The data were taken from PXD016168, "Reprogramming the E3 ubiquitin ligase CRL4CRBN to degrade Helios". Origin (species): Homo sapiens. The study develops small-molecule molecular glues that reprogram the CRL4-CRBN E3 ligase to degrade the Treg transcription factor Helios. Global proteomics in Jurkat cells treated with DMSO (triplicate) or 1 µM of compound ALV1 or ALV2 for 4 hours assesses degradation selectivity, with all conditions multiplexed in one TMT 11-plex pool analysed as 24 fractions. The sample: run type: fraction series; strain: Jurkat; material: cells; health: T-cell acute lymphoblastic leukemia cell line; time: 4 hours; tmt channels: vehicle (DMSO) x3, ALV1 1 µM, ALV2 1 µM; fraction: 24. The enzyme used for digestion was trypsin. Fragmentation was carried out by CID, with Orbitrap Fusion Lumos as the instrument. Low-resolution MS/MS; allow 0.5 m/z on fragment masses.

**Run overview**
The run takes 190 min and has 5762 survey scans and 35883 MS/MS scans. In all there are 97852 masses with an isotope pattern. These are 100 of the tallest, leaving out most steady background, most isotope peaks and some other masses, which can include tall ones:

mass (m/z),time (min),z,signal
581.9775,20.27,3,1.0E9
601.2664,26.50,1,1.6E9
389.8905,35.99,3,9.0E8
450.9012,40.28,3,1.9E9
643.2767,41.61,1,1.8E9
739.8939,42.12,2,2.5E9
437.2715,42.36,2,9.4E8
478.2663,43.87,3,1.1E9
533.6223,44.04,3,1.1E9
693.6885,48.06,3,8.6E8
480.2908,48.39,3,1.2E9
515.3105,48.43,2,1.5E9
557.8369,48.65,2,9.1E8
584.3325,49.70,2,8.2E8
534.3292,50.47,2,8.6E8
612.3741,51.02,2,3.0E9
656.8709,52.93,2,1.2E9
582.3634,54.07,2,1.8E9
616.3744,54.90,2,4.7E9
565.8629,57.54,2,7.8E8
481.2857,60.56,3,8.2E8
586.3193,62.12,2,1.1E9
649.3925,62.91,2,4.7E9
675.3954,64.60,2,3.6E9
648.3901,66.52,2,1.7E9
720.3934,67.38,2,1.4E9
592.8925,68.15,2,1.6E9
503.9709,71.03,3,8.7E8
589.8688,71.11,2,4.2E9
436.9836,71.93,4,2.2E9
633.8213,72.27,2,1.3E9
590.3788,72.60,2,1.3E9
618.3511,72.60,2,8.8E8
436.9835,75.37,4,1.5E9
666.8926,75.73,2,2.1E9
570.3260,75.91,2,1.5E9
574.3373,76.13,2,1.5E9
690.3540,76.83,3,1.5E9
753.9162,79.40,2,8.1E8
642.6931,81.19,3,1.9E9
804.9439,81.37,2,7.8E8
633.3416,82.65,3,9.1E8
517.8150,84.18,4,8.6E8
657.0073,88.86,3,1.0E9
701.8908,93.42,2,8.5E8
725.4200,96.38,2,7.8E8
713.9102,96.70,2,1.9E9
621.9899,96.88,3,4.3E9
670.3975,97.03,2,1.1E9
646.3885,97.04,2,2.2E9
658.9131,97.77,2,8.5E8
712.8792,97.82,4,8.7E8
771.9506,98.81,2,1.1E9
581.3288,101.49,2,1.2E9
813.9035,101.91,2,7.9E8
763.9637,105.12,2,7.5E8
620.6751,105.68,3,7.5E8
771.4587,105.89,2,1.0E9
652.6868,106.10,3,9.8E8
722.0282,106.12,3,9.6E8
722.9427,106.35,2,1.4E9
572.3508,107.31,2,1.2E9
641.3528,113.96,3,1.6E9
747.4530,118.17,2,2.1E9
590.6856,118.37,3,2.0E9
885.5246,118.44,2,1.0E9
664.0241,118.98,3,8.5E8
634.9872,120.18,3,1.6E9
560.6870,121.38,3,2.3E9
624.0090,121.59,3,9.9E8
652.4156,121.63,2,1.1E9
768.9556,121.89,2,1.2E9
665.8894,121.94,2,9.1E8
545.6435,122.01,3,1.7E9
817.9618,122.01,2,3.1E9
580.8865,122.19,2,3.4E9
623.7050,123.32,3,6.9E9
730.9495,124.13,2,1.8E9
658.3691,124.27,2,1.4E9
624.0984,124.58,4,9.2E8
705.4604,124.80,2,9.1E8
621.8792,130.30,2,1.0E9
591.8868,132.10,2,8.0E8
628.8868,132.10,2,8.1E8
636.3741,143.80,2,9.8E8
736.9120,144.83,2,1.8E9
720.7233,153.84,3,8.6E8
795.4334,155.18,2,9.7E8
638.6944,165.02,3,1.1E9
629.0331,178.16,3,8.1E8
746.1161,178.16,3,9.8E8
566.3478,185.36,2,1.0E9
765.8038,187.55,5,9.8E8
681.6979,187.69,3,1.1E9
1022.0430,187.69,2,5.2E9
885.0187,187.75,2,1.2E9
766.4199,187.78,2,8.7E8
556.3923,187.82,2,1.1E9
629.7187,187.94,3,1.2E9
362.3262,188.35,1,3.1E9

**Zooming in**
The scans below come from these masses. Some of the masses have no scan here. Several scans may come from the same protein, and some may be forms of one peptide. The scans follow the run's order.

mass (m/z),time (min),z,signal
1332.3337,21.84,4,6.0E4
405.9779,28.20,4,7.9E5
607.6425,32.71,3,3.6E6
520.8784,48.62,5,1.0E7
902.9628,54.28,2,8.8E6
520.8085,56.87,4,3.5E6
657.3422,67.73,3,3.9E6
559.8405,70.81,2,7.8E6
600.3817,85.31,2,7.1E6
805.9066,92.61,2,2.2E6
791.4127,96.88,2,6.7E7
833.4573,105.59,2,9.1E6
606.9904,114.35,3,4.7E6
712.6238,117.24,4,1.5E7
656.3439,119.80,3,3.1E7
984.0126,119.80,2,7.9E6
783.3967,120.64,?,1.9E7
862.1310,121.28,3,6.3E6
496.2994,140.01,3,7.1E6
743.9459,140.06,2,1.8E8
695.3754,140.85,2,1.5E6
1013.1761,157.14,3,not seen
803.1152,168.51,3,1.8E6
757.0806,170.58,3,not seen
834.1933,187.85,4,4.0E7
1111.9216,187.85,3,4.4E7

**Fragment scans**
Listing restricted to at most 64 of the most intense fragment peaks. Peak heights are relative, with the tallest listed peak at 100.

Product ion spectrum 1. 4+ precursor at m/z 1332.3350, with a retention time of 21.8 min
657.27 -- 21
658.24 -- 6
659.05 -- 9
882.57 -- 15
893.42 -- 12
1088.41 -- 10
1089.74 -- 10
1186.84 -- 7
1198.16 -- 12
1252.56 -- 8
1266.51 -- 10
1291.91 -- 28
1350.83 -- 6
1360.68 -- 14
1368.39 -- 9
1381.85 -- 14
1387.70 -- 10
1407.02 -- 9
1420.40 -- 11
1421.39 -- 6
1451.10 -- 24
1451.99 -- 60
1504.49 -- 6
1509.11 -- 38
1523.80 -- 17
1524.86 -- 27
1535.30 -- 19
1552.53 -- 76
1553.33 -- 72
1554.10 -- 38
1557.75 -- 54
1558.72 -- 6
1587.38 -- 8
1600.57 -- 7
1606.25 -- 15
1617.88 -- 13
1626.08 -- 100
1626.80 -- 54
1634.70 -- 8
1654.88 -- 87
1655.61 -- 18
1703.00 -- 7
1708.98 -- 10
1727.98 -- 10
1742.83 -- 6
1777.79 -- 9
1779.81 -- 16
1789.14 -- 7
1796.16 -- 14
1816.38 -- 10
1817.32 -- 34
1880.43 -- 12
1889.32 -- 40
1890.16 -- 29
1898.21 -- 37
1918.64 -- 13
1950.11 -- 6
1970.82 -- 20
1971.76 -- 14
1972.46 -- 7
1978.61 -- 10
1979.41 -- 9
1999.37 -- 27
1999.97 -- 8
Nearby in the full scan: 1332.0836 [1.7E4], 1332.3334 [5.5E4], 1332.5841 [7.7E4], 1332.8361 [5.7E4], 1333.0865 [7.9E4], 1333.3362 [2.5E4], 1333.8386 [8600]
Best candidate: no confident match

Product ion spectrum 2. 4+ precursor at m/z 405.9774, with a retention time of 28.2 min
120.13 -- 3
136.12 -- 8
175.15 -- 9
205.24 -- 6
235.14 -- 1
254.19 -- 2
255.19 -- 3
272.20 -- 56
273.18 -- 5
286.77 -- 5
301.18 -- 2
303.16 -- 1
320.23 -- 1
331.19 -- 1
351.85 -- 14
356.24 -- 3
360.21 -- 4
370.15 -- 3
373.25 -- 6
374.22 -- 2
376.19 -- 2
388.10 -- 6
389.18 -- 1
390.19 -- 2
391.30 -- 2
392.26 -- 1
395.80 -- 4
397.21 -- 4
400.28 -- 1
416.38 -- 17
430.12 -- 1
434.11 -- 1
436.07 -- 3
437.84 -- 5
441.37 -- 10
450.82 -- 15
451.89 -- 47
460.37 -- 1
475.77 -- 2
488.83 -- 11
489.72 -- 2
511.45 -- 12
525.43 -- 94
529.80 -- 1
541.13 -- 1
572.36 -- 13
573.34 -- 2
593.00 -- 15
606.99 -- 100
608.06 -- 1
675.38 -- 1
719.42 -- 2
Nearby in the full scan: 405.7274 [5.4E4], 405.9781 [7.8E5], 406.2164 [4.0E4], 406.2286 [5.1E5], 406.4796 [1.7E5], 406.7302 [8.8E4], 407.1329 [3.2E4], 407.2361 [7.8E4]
Best candidate: (tmt)-K(tmt)DEAFYHPR
Probability correct: 0.99
From: PAX-interacting protein 1 (PAXIP1, Q6ZW49)
Marked peaks: 175.15 [y1], 272.20 [y2], 205.24 [y3^2], 572.36 [y4], 286.77 [y4^2], 360.21 [y5^2], 395.80 [y6^2], 416.38 [b3^2], 451.89 [b4^2], 525.43 [b5^2], 606.99 [b6^2], 450.82 [b7^3], 254.19 [y2-H2O], 255.19 [y2-NH3], 351.85 [b2^2 or y5-NH3^2], 120.13 [imm F], 136.12 [imm Y], 573.34 [y4+i]

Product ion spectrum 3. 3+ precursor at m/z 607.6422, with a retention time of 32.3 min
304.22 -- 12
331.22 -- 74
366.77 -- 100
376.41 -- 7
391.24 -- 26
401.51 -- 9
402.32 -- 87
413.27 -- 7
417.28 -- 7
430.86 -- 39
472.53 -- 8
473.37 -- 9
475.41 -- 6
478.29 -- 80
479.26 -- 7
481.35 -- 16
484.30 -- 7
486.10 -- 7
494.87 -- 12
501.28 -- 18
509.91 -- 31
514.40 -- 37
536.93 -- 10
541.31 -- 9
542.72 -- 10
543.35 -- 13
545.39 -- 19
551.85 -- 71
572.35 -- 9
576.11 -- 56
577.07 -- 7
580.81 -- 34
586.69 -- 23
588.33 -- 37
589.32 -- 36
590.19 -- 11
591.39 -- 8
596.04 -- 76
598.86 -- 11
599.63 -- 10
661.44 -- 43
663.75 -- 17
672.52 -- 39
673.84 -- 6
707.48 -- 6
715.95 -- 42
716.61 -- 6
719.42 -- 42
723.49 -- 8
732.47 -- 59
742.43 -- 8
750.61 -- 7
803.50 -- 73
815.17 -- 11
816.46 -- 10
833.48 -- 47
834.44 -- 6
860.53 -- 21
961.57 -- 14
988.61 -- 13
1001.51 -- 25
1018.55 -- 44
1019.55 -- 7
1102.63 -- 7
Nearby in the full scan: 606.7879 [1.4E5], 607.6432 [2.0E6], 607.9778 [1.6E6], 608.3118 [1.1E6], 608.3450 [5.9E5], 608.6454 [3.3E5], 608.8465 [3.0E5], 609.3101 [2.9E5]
Best candidate: (tmt)-GNLM(ox)AAGQNLQSSER
Probability correct: 0.99
From: PAX-interacting protein 1 (PAXIP1, Q6ZW49)
Marked peaks: 304.22 [y2], 391.24 [y3], 478.29 [y4], 719.42 [y6], 833.48 [y7], 417.28 [y7^2], 961.57 [y8], 481.35 [y8^2], 1018.55 [y9], 509.91 [y9^2], 545.39 [y10^2], 580.81 [y11^2], 514.40 [b3], 661.44 [b4], 732.47 [b5], 803.50 [b6], 860.53 [b7], 430.86 [b7^2], 988.61 [b8], 494.87 [b8^2], 1102.63 [b9], 551.85 [b9^2], 672.52 [b11^2], 715.95 [b12^2], 816.46 [y7-NH3], 472.53 [y8-H2O^2], 1001.51 [y9-NH3], 750.61 [b13-H2O^2], 815.17 [b14-H2O^2], 479.26 [y4+i], 834.44 [y7+i], 1019.55 [y9+i]

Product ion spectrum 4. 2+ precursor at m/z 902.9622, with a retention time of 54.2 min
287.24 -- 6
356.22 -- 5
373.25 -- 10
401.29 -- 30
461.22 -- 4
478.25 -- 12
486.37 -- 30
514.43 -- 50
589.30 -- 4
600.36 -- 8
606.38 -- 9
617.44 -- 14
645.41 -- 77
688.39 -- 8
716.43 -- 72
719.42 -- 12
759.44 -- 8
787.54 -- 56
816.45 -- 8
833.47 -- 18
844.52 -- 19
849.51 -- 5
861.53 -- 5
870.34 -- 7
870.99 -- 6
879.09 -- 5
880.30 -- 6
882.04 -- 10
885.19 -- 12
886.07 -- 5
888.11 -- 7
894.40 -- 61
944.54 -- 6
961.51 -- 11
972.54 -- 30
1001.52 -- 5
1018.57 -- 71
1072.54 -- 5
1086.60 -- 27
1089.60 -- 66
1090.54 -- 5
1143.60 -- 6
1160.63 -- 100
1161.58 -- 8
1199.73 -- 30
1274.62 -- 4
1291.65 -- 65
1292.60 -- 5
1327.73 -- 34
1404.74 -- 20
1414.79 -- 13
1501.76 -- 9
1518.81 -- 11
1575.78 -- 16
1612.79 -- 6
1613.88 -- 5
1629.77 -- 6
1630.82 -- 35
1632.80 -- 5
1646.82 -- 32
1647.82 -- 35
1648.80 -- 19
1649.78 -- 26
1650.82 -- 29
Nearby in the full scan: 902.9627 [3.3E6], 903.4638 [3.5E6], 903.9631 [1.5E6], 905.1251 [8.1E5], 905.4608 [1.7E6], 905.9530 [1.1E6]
Against scan 3, this peptide measures about 15.99 Da lighter. Shared peaks include scan 3's b3, y4, y6, y7, y8 and y9. Moved by the same mass: that scan's b4 to 645.41, b5 to 716.43, b6 to 787.54, b7 to 844.52, b8 to 972.54.
Best candidate: (tmt)-GNLMAAGQNLQSSER
Probability correct: 0.99
From: PAX-interacting protein 1 (PAXIP1, Q6ZW49)
Marked peaks: 478.25 [y4], 606.38 [y5], 719.42 [y6], 833.47 [y7], 961.51 [y8], 1018.57 [y9], 1089.60 [y10], 1160.63 [y11], 1291.65 [y12], 1404.74 [y13], 1518.81 [y14], 287.24 [b1], 401.29 [b2], 514.43 [b3], 645.41 [b4], 716.43 [b5], 787.54 [b6], 844.52 [b7], 972.54 [b8], 1086.60 [b9], 1199.73 [b10], 1327.73 [b11], 1414.79 [b12], 1630.82 [b14], 461.22 [y4-NH3], 589.30 [y5-NH3], 1001.52 [y9-NH3], 1072.54 [y10-NH3], 1143.60 [y11-NH3], 1274.62 [y12-NH3], 1612.79 [b14-H2O], 486.37 [a3], 617.44 [a4], 688.39 [a5], 759.44 [a6], 373.25 [a2 or y3-H2O], 1501.76 [b13 or y14-NH3], 894.40 [prec-H2O^2], 1090.54 [y10+i], 1161.58 [y11+i], 1292.60 [y12+i]

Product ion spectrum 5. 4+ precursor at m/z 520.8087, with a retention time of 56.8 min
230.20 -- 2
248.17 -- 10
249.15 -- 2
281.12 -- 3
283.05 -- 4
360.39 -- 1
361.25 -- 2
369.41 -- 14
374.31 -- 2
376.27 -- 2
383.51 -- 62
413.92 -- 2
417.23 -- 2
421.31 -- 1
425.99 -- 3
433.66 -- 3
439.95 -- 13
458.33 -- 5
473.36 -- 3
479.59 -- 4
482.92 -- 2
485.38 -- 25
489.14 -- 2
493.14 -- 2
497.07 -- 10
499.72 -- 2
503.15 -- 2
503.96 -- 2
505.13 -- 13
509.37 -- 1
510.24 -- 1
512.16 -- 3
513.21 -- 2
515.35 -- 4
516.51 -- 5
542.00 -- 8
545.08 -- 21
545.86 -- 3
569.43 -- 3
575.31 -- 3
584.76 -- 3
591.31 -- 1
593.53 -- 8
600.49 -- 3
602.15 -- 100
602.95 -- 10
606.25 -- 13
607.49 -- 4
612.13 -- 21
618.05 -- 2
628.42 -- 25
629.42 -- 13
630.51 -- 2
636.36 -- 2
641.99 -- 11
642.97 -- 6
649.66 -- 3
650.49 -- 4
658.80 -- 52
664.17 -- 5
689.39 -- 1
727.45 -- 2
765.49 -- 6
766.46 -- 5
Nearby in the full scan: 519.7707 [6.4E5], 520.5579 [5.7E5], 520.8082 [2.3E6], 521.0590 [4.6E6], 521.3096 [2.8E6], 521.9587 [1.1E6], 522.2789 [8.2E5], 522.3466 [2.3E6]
Best candidate: unassigned

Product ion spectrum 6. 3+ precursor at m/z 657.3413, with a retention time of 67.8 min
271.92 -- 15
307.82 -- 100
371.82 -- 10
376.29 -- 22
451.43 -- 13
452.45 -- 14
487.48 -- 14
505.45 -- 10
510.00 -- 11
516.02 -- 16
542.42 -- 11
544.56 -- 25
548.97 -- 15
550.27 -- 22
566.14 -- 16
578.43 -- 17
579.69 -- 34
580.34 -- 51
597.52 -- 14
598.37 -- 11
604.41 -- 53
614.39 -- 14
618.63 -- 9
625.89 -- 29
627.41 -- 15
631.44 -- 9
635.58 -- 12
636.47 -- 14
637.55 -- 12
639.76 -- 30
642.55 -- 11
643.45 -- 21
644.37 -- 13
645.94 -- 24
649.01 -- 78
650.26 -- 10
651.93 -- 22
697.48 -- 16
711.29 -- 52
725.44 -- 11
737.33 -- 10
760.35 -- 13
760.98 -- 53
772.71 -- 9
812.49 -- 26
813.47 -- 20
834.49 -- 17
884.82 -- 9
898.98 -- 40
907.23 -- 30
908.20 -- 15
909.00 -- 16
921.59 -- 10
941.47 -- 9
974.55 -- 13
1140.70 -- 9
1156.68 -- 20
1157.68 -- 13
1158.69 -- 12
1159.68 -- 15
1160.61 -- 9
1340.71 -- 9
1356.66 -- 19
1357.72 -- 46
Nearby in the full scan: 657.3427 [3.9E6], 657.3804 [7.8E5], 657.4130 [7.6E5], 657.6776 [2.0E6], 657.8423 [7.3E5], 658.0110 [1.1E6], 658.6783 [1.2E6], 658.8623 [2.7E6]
Best candidate: (tmt)-RLDQC(cam)QQYVVFER
Probability correct: 0.99
From: Kalirin (KALRN, O60229) (or a close relative)
Marked peaks: 451.43 [y3], 550.27 [y4], 812.49 [y6], 1356.66 [y10], 614.39 [b3], 307.82 [b3^2], 371.82 [b4^2], 516.02 [b6^2], 579.69 [b7^2], 711.29 [b9^2], 760.35 [b10^2], 631.44 [y5-H2O], 725.44 [b4-NH3]

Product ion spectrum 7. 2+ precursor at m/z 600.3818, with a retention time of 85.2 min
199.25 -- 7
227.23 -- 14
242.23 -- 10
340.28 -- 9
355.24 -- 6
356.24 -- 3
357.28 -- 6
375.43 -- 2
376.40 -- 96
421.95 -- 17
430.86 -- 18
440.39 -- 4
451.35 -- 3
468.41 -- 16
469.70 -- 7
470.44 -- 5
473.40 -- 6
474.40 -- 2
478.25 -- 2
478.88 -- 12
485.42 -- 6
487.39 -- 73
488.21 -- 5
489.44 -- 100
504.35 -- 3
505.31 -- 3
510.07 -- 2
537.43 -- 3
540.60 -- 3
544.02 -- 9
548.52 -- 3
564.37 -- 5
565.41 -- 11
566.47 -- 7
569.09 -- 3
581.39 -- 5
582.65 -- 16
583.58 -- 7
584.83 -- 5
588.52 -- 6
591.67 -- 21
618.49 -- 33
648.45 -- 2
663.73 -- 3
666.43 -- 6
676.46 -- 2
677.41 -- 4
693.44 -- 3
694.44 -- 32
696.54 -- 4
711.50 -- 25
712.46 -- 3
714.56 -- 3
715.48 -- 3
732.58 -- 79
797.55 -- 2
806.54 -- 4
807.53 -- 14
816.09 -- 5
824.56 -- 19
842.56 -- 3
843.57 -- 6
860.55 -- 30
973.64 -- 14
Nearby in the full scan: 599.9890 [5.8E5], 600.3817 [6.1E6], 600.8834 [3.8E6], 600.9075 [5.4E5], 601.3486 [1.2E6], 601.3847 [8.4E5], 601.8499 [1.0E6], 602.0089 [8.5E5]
Best candidate: LLLQNELK(tmt)
Probability correct: 0.99
From: Rho-associated protein kinase 1 (ROCK1, Q13464)
Marked peaks: 376.40 [y1], 489.44 [y2], 618.49 [y3], 732.58 [y4], 860.55 [y5], 430.86 [y5^2], 973.64 [y6], 487.39 [y6^2], 544.02 [y7^2], 227.23 [b2], 340.28 [b3], 468.41 [b4], 711.50 [b6], 824.56 [b7], 714.56 [y4-H2O], 842.56 [y5-H2O], 843.57 [y5-NH3], 421.95 [y5-H2O^2], 451.35 [b4-NH3], 564.37 [b5-H2O], 565.41 [b5-NH3], 693.44 [b6-H2O], 694.44 [b6-NH3], 806.54 [b7-H2O], 807.53 [b7-NH3], 199.25 [a2], 440.39 [a4], 591.67 [prec-H2O^2], 712.46 [b6+i]

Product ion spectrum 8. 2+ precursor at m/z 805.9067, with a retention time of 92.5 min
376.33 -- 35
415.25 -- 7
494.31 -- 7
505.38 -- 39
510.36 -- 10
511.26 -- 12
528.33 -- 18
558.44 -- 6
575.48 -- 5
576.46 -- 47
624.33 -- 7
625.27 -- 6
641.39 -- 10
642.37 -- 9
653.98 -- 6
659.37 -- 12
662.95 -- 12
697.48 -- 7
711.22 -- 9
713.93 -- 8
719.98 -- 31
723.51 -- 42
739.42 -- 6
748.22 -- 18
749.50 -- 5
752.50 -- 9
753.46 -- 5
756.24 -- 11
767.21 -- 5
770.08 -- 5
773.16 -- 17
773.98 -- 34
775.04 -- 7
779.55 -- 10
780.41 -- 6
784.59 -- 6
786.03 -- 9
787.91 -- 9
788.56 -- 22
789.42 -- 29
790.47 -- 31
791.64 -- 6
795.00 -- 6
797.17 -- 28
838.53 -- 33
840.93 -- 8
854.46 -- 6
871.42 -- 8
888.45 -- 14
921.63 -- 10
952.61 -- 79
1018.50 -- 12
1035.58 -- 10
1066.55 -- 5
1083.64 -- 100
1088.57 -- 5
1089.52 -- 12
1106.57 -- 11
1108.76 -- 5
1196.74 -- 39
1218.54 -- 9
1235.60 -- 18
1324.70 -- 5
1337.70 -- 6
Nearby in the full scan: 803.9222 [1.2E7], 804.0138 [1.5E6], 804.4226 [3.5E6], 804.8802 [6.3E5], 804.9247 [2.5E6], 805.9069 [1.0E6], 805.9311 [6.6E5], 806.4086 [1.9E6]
Best candidate: TANQLMNDFAEK(tmt)
Probability correct: 0.99
From: DNA repair protein RAD50 (RAD50, Q92878)
Marked peaks: 376.33 [y1], 505.38 [y2], 576.46 [y3], 723.51 [y4], 838.53 [y5], 952.61 [y6], 1083.64 [y7], 1196.74 [y8], 1324.70 [y9], 662.95 [y9^2], 719.98 [y10^2], 415.25 [b4], 528.33 [b5], 659.37 [b6], 888.45 [b8], 1035.58 [b9], 1106.57 [b10], 1235.60 [b11], 558.44 [y3-H2O], 1066.55 [y7-NH3], 653.98 [y9-H2O^2], 510.36 [b5-H2O], 511.26 [b5-NH3], 641.39 [b6-H2O], 871.42 [b8-NH3], 1018.50 [b9-NH3], 1088.57 [b10-H2O], 1089.52 [b10-NH3], 1218.54 [b11-NH3], 797.17 [prec-H2O^2]

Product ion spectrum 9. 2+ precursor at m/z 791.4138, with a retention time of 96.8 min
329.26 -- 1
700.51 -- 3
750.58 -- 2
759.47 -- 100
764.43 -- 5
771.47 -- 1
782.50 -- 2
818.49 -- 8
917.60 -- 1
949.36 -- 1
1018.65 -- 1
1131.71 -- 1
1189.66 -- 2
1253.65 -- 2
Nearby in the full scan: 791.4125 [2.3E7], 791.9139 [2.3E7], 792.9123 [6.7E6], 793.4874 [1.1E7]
Best candidate: (tmt)-VC(cam)LTDVTIM(ox)ER
Probability correct: 0.90
From: DNA repair protein RAD50 (RAD50, Q92878)
Marked peaks: 764.43 [y6], 1253.65 [y10], 329.26 [b1], 818.49 [b5], 917.60 [b6], 1018.65 [b7], 1131.71 [b8], 782.50 [prec-H2O^2]

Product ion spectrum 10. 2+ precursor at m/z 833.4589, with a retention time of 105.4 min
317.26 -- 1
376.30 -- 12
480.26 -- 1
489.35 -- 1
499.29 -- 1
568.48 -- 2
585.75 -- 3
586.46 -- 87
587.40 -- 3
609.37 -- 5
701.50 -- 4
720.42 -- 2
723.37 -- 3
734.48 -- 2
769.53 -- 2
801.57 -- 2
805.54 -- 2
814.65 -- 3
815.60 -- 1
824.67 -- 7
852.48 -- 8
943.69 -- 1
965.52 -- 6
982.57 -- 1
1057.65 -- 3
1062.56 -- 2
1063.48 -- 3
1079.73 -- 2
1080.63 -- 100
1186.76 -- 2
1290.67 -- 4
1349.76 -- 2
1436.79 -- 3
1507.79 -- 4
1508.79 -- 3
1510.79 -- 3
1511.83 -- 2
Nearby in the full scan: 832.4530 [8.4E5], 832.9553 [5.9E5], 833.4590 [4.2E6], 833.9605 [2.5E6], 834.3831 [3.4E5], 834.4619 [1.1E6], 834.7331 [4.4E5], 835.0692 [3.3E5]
Best candidate: (tmt)-SYENELDPLK(tmt)
Probability correct: 0.99
From: DNA repair protein RAD50 (RAD50, Q92878)
Marked peaks: 376.30 [y1], 489.35 [y2], 586.46 [y3], 701.50 [y4], 814.65 [y5], 1057.65 [y7], 1349.76 [y9], 317.26 [b1], 609.37 [b3], 723.37 [b4], 852.48 [b5], 965.52 [b6], 1080.63 [b7], 1290.67 [b9], 568.48 [y3-H2O], 1062.56 [b7-H2O], 1063.48 [b7-NH3], 824.67 [prec-H2O^2], 587.40 [y3+i], 815.60 [y5+i]

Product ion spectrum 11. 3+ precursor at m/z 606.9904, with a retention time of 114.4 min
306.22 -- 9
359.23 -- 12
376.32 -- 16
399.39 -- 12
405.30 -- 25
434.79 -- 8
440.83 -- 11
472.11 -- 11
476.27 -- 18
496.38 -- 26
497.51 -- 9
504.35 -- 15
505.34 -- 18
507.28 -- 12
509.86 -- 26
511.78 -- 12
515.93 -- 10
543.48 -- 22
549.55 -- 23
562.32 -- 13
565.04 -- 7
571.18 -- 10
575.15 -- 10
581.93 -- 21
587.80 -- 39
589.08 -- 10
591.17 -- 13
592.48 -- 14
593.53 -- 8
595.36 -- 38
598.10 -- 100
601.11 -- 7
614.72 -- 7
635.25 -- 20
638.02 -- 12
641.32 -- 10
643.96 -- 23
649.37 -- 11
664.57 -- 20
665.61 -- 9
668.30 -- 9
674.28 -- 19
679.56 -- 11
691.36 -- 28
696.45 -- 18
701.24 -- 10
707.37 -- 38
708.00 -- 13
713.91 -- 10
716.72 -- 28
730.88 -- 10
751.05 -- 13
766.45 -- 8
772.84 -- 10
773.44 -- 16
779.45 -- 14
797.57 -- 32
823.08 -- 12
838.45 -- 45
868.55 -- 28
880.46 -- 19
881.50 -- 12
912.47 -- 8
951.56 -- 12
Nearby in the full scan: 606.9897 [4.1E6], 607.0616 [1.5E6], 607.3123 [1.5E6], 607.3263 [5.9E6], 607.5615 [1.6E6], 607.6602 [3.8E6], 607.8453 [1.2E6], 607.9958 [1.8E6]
Best candidate: (tmt)-SDGSDFLATSLHAIR
Probability correct: 0.99
From: Uncharacterized protein KIAA1958 (KIAA1958, Q8N8K9)
Marked peaks: 359.23 [y3], 496.38 [y4], 696.45 [y6], 797.57 [y7], 399.39 [y7^2], 868.55 [y8], 434.79 [y8^2], 565.04 [y10^2], 691.36 [b5], 838.45 [b6], 951.56 [b7], 476.27 [b7^2], 511.78 [b8^2], 562.32 [b9^2], 730.88 [b12^2], 766.45 [b13^2], 823.08 [b14^2], 601.11 [prec-H2O^3], 497.51 [y4+i]

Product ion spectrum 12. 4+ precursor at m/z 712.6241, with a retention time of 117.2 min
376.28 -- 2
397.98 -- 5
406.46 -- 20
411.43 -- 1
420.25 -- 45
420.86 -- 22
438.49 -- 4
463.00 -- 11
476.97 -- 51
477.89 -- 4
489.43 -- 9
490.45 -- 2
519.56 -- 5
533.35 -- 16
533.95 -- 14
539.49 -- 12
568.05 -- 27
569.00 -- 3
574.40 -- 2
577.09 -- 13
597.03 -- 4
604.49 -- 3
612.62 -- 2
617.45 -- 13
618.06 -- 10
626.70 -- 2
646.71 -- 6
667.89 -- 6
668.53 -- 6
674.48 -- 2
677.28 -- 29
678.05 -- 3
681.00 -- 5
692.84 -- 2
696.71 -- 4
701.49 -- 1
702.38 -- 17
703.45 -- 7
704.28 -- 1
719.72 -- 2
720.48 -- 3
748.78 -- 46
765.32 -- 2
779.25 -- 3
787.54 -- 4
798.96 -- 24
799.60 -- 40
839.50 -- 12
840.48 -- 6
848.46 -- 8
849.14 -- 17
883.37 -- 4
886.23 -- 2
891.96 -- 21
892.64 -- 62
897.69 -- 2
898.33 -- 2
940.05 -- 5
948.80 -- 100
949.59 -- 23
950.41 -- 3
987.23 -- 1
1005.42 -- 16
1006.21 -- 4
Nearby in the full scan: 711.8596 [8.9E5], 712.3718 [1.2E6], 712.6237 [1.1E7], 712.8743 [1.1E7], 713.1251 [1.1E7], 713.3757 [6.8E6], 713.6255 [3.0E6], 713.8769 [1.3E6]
Best candidate: (tmt)-PC(cam)SQHIISVTGFVDSDRDDLK(tmt)
Probability correct: 0.99
From: PAX-interacting protein 1 (PAXIP1, Q6ZW49)
Marked peaks: 489.43 [y2], 604.49 [y3], 438.49 [y5^2], 539.49 [y7^2], 597.03 [y8^2], 748.78 [y11^2], 798.96 [y12^2], 848.46 [y13^2], 891.96 [y14^2], 948.80 [y15^2], 1005.42 [y16^2], 702.38 [b4], 839.50 [b5], 420.25 [b5^2], 476.97 [b6^2], 577.09 [b8^2], 677.28 [b10^2], 779.25 [b12^2], 886.23 [b14^2], 533.35 [b7^2 or y12^3], 490.45 [y2+i], 703.45 [b4+i], 840.48 [b5+i]

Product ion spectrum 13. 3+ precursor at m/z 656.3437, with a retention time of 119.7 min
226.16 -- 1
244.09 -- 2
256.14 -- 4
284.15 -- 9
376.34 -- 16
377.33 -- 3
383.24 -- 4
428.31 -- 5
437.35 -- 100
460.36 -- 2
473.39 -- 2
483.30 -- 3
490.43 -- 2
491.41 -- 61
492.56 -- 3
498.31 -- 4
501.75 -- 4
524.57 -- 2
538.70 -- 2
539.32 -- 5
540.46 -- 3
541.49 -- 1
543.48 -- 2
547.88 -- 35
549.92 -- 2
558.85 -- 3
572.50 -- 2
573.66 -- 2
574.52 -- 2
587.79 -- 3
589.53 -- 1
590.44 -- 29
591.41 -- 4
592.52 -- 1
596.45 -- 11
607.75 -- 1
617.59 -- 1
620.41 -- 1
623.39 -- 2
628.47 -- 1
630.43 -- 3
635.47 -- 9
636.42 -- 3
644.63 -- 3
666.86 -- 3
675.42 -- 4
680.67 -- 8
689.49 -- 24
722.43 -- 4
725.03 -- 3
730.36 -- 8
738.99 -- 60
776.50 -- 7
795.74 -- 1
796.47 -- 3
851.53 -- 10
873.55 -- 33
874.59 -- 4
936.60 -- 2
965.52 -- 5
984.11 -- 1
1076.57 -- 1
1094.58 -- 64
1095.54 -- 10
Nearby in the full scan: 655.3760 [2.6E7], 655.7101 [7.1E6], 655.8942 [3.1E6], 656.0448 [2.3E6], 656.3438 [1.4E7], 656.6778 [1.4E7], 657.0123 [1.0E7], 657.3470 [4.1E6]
Best candidate: (tmt)-EYLSENEPWVDK(tmt)
Probability correct: 0.99
From: Cell cycle checkpoint protein RAD17 (RAD17, O75943)
Marked peaks: 376.34 [y1], 491.41 [y2], 590.44 [y3], 776.50 [y4], 873.55 [y5], 437.35 [y5^2], 501.75 [y6^2], 558.85 [y7^2], 666.86 [y9^2], 635.47 [b3], 722.43 [b4], 851.53 [b5], 965.52 [b6], 483.30 [b6^2], 1094.58 [b7], 547.88 [b7^2], 596.45 [b8^2], 689.49 [b9^2], 738.99 [b10^2], 377.33 [y1+i], 492.56 [y2+i], 591.41 [y3+i], 636.42 [b3+i], 874.59 [y5+i], 1095.54 [b7+i]

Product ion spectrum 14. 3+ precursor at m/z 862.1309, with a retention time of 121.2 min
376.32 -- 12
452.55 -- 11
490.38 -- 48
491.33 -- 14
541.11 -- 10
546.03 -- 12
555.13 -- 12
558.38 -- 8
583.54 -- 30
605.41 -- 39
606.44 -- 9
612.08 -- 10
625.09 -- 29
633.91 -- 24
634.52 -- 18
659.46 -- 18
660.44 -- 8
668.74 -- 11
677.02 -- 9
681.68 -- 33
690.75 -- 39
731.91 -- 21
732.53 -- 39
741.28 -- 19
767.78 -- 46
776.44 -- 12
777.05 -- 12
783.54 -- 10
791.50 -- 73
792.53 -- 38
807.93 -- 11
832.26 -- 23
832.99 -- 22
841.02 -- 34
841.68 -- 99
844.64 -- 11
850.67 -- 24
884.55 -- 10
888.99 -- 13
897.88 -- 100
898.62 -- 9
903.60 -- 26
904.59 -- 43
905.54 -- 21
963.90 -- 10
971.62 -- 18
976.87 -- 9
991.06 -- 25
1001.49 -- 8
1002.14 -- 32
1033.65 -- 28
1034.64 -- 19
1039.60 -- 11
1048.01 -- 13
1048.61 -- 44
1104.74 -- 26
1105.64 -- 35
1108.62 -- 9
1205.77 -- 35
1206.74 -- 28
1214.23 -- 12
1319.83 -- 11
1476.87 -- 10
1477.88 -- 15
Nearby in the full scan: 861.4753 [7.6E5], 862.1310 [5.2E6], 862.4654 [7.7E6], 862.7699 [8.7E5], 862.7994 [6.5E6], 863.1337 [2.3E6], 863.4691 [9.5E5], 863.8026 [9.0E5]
Best candidate: (tmt)-SIQTPQSHGTLTAELWDNK(tmt)
Probability correct: 0.99
From: Protein PRRC2C (PRRC2C, Q9Y520)
Marked peaks: 376.32 [y1], 490.38 [y2], 605.41 [y3], 791.50 [y4], 904.59 [y5], 1033.65 [y6], 1104.74 [y7], 1205.77 [y8], 1476.87 [y11], 963.90 [y15^2], 558.38 [b3], 659.46 [b4], 884.55 [b6], 971.62 [b7], 1108.62 [b8], 555.13 [b8^2], 583.54 [b9^2], 633.91 [b10^2], 690.75 [b11^2], 741.28 [b12^2], 776.44 [b13^2], 841.02 [b14^2], 897.88 [b15^2], 1048.01 [b17^2], 625.09 [b10-H2O^2], 681.68 [b11-H2O^2], 491.33 [y2+i], 606.44 [y3+i], 660.44 [b4+i], 792.53 [y4+i], 905.54 [y5+i], 1034.64 [y6+i], 1206.74 [y8+i]

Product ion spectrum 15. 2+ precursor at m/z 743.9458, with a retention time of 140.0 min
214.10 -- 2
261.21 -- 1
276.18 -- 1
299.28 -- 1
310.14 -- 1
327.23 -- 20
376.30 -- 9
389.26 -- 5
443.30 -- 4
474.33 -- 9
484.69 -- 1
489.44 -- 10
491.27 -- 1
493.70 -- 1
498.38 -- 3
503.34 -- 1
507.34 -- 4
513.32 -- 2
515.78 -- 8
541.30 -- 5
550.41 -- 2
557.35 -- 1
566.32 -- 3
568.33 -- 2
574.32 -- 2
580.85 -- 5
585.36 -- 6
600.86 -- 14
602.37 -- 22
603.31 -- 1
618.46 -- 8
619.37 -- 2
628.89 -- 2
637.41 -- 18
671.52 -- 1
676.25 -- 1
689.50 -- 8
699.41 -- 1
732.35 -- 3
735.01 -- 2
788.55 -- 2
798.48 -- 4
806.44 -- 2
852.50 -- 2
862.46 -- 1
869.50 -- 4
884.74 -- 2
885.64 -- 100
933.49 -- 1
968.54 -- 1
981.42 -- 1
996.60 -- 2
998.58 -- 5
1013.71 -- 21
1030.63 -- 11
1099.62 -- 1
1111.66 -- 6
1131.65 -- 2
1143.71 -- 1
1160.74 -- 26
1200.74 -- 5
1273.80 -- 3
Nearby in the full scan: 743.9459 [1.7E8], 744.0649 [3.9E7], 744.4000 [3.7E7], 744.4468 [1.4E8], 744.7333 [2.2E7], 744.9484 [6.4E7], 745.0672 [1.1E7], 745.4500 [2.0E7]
Best candidate: NVIFQPVAELK(tmt)
Probability correct: 0.99
From: ATP-dependent 6-phosphofructokinase, platelet type (PFKP, Q01813)
Marked peaks: 376.30 [y1], 489.44 [y2], 618.46 [y3], 689.50 [y4], 885.64 [y6], 443.30 [y6^2], 1013.71 [y7], 507.34 [y7^2], 1160.74 [y8], 580.85 [y8^2], 1273.80 [y9], 637.41 [y9^2], 327.23 [b3], 474.33 [b4], 602.37 [b5], 699.41 [b6], 798.48 [b7], 869.50 [b8], 998.58 [b9], 1111.66 [b10], 996.60 [y7-NH3], 498.38 [y7-H2O^2], 585.36 [b5-NH3], 852.50 [b8-NH3], 574.32 [a5], 603.31 [b5+i], 619.37 [y3+i]

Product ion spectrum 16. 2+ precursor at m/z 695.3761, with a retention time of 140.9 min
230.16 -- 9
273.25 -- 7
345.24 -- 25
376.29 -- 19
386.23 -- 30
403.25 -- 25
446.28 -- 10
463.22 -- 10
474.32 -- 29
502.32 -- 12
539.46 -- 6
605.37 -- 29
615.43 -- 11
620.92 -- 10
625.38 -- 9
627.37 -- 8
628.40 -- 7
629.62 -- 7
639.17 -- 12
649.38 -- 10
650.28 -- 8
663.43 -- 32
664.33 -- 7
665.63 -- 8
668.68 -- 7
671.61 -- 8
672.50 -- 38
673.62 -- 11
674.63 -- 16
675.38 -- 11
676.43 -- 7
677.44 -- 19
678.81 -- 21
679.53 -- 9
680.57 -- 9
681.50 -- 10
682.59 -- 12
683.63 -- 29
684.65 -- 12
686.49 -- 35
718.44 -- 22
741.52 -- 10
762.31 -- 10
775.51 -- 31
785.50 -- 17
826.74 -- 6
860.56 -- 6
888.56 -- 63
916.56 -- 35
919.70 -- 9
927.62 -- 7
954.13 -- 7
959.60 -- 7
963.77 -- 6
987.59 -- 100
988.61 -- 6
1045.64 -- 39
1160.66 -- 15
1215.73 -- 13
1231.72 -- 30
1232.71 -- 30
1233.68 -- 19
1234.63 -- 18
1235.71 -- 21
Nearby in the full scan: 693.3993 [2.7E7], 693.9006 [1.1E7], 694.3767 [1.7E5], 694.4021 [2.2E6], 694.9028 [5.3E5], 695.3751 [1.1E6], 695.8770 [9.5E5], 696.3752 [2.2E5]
Best candidate: (tmt)-DEMLGLVPMR
Probability correct: 0.99
From: DNA repair protein RAD50 (RAD50, Q92878)
Marked peaks: 403.25 [y3], 502.32 [y4], 615.43 [y5], 672.50 [y6], 785.50 [y7], 916.56 [y8], 1045.64 [y9], 345.24 [b1], 474.32 [b2], 605.37 [b3], 718.44 [b4], 775.51 [b5], 888.56 [b6], 987.59 [b7], 1215.73 [b9], 386.23 [y3-NH3], 446.28 [a2], 860.56 [a6], 959.60 [a7], 686.49 [prec-H2O^2], 673.62 [y6+i], 988.61 [b7+i]

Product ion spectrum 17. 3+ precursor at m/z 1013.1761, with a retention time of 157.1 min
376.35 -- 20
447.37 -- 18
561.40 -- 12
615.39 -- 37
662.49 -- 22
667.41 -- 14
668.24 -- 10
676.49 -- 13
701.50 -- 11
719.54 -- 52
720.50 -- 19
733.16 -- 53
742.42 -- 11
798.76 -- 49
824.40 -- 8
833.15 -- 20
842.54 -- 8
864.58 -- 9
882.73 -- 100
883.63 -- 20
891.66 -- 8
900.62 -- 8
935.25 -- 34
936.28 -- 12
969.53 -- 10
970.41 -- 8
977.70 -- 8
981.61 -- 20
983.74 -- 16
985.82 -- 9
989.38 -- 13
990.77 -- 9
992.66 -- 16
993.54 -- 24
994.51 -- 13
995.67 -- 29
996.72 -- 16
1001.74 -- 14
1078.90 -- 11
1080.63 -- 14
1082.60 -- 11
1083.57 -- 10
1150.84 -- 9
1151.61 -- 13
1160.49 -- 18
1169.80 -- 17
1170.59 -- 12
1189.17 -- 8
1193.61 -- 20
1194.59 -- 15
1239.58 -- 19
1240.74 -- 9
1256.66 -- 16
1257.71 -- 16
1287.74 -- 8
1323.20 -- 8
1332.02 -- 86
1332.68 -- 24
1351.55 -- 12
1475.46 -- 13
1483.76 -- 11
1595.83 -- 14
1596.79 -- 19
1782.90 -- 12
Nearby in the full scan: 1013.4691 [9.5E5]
Best candidate: (tmt)-AVSEM(ox)STEIGTMISVSSAEYGTNAK(tmt)
Probability correct: 0.98
From: Protein PRRC2C (PRRC2C, Q9Y520)
Marked peaks: 376.35 [y1], 447.37 [y2], 561.40 [y3], 662.49 [y4], 719.54 [y5], 1082.60 [y8], 1169.80 [y9], 1256.66 [y10], 1080.63 [b8], 1193.61 [b9], 1595.83 [b13], 798.76 [b13^2], 891.66 [b15^2], 935.25 [b16^2], 1078.90 [b19^2], 1332.02 [b24^2], 701.50 [y5-H2O], 864.58 [y6-H2O], 993.54 [y7-H2O], 733.16 [b12-H2O^2], 833.15 [b14-H2O^2], 969.53 [b17-H2O^2], 882.73 [b15-H2O^2 or y6], 1239.58 [b22^2 or y10-NH3], 720.50 [y5+i], 994.51 [y7-H2O+i], 1194.59 [b9+i], 1257.71 [y10+i]

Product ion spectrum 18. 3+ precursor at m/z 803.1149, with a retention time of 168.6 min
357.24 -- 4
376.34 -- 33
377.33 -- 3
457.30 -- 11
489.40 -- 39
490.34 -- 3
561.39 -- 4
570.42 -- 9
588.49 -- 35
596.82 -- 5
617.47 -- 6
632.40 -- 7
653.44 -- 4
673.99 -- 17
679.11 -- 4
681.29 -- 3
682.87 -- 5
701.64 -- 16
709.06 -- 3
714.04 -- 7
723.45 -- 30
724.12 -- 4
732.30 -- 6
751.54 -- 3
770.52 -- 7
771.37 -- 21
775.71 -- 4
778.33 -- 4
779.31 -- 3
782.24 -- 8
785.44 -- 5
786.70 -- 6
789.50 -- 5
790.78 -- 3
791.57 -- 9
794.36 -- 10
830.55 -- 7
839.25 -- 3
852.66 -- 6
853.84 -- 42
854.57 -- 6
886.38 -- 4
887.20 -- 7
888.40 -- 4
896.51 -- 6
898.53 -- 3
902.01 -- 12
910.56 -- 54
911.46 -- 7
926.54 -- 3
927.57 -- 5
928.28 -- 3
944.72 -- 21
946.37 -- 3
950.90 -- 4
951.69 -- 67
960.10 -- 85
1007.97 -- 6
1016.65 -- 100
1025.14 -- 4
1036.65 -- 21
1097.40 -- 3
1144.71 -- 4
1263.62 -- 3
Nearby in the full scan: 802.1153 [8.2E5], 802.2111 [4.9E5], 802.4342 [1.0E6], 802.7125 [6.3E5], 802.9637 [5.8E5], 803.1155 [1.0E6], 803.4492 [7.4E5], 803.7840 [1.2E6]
Best candidate: (tmt)-HLYFESDAATVNEIVLK(tmt)
Probability correct: 0.99
From: Target of rapamycin complex 2 subunit MAPKAP1 (MAPKAP1, Q9BPZ7)
Marked peaks: 376.34 [y1], 489.40 [y2], 588.49 [y3], 830.55 [y5], 944.72 [y6], 1144.71 [y8], 561.39 [b7^2], 596.82 [b8^2], 1263.62 [b9], 632.40 [b9^2], 682.87 [b10^2], 789.50 [b12^2], 853.84 [b13^2], 910.56 [b14^2], 960.10 [b15^2], 1016.65 [b16^2], 570.42 [y3-H2O], 673.99 [b10-H2O^2], 723.45 [b11-H2O^2], 701.64 [y4 or y11^2], 377.33 [y1+i], 490.34 [y2+i]

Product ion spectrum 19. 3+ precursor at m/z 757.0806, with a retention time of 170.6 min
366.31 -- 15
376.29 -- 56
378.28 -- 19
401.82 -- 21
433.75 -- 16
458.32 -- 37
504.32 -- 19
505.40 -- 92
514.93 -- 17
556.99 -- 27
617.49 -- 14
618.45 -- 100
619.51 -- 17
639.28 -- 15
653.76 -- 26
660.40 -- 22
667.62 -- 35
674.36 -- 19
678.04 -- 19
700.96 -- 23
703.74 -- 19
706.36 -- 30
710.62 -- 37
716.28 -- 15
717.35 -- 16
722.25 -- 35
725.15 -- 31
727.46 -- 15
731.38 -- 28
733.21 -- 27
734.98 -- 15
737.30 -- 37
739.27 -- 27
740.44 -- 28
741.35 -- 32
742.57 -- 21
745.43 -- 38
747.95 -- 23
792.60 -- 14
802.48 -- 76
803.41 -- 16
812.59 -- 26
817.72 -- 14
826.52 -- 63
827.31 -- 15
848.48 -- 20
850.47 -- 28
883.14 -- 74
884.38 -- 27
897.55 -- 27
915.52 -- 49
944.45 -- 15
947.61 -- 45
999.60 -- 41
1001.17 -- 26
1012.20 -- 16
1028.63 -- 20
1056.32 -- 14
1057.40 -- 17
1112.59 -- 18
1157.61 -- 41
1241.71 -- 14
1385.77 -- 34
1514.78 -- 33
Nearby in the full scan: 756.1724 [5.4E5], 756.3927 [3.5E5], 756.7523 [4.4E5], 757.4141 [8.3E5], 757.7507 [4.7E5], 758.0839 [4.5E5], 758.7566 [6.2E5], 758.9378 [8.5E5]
Best candidate: (tmt)-C(cam)GNVAAILELDEHLQ(deam)K(tmt)
Probability correct: 0.98
From: Serine/threonine-protein phosphatase 4 catalytic subunit (PPP4C, P60510)
Marked peaks: 376.29 [y1], 505.40 [y2], 618.45 [y3], 378.28 [y4^2], 999.60 [y6], 1112.59 [y7], 556.99 [y7^2], 1241.71 [y8], 678.04 [y9^2], 660.40 [b4], 731.38 [b5], 802.48 [b6], 915.52 [b7], 458.32 [b7^2], 1028.63 [b8], 514.93 [b8^2], 1157.61 [b9], 1385.77 [b11], 1514.78 [b12], 826.52 [b13^2], 883.14 [b14^2], 947.61 [b15^2], 897.55 [b7-H2O], 619.51 [y3+i], 803.41 [b6+i]

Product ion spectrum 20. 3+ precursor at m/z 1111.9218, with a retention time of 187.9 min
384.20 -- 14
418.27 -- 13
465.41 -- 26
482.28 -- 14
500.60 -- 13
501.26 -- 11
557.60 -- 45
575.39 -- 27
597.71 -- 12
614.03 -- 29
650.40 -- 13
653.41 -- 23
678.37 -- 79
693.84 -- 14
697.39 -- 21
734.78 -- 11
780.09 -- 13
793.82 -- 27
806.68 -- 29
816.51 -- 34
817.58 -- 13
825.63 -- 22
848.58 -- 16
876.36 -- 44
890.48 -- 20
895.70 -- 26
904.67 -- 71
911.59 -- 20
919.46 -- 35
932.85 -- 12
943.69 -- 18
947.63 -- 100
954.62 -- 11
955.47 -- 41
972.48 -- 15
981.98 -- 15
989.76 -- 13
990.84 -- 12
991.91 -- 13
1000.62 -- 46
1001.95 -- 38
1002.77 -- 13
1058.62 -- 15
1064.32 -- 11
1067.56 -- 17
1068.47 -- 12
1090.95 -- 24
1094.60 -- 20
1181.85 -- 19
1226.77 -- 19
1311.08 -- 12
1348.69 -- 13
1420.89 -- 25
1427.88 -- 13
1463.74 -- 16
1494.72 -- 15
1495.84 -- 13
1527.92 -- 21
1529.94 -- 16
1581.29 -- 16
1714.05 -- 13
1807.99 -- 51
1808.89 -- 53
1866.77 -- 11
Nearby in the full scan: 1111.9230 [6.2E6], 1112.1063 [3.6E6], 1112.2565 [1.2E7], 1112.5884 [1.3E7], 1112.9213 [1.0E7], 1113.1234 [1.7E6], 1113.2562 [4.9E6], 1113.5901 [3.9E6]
Best candidate: (tmt)-MGVEAVIALLEATPDTPAC(cam)VVSLNGNHAVR
Probability correct: 0.90
From: ATP-dependent 6-phosphofructokinase, platelet type (PFKP, Q01813)
Marked peaks: 482.28 [y4], 653.41 [y6], 384.20 [y7^2], 954.62 [y18^2], 418.27 [b2], 816.51 [b6], 1000.62 [b8], 557.60 [b9^2], 1226.77 [b10], 614.03 [b10^2], 678.37 [b11^2], 1527.92 [b13], 911.59 [b7-H2O], 465.41 [b7^2 or y4-NH3], 817.58 [b6+i]

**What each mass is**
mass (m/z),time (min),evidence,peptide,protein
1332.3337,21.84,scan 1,unlabelled,-
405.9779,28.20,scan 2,(tmt)-K(tmt)DEAFYHPR,PAXIP1
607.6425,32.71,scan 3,(tmt)-GNLM(ox)AAGQNLQSSER,PAXIP1
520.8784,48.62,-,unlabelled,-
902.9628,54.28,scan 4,(tmt)-GNLMAAGQNLQSSER,PAXIP1
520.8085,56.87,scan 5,unlabelled,-
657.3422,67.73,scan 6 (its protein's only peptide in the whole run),(tmt)-RLDQC(cam)QQYVVFER,KALRN (or a close relative) (rests on one peptide)
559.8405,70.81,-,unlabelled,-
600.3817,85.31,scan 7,LLLQNELK(tmt),ROCK1
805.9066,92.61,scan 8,TANQLMNDFAEK(tmt),RAD50
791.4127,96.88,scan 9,(tmt)-VC(cam)LTDVTIM(ox)ER,RAD50
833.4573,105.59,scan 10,(tmt)-SYENELDPLK(tmt),RAD50
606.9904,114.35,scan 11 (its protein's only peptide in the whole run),(tmt)-SDGSDFLATSLHAIR,KIAA1958 (rests on one peptide)
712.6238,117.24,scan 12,(tmt)-PC(cam)SQHIISVTGFVDSDRDDLK(tmt),PAXIP1
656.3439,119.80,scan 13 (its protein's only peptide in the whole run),(tmt)-EYLSENEPWVDK(tmt),RAD17 (rests on one peptide)
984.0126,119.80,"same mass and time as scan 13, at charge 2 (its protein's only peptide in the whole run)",(tmt)-EYLSENEPWVDK(tmt),RAD17 (rests on one peptide)
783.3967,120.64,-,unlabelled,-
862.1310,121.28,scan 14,(tmt)-SIQTPQSHGTLTAELWDNK(tmt),PRRC2C
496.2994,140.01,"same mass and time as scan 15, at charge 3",NVIFQPVAELK(tmt),PFKP
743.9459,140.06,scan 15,NVIFQPVAELK(tmt),PFKP
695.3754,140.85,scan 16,(tmt)-DEMLGLVPMR,RAD50
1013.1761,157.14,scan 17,(tmt)-AVSEM(ox)STEIGTMISVSSAEYGTNAK(tmt),PRRC2C
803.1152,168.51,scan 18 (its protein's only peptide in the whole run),(tmt)-HLYFESDAATVNEIVLK(tmt),MAPKAP1 (rests on one peptide)
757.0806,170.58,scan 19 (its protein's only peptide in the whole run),(tmt)-C(cam)GNVAAILELDEHLQ(deam)K(tmt),PPP4C (rests on one peptide)
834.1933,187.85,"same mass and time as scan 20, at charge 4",(tmt)-MGVEAVIALLEATPDTPAC(cam)VVSLNGNHAVR,PFKP
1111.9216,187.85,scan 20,(tmt)-MGVEAVIALLEATPDTPAC(cam)VVSLNGNHAVR,PFKP

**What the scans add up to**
- Scans 2, 3, 4 and 12: 3 peptides of PAX-interacting protein 1 (PAXIP1, Q6ZW49). These scans cover residues 176-184, 310-324 and 705-725 of its 1069 residues.
- Scans 8, 9, 10 and 16: 4 peptides of DNA repair protein RAD50 (RAD50, Q92878). These scans cover residues 243-252, 410-421, 727-736 and 787-797 of its 1312 residues.
- Scans 14 and 17: 2 peptides of Protein PRRC2C (PRRC2C, Q9Y520). These scans cover residues 1977-1995 and 2160-2184 of its 2896 residues.
- Scans 15 and 20: 2 peptides of ATP-dependent 6-phosphofructokinase, platelet type (PFKP, Q01813). These scans cover residues 325-354 and 726-736 of its 784 residues.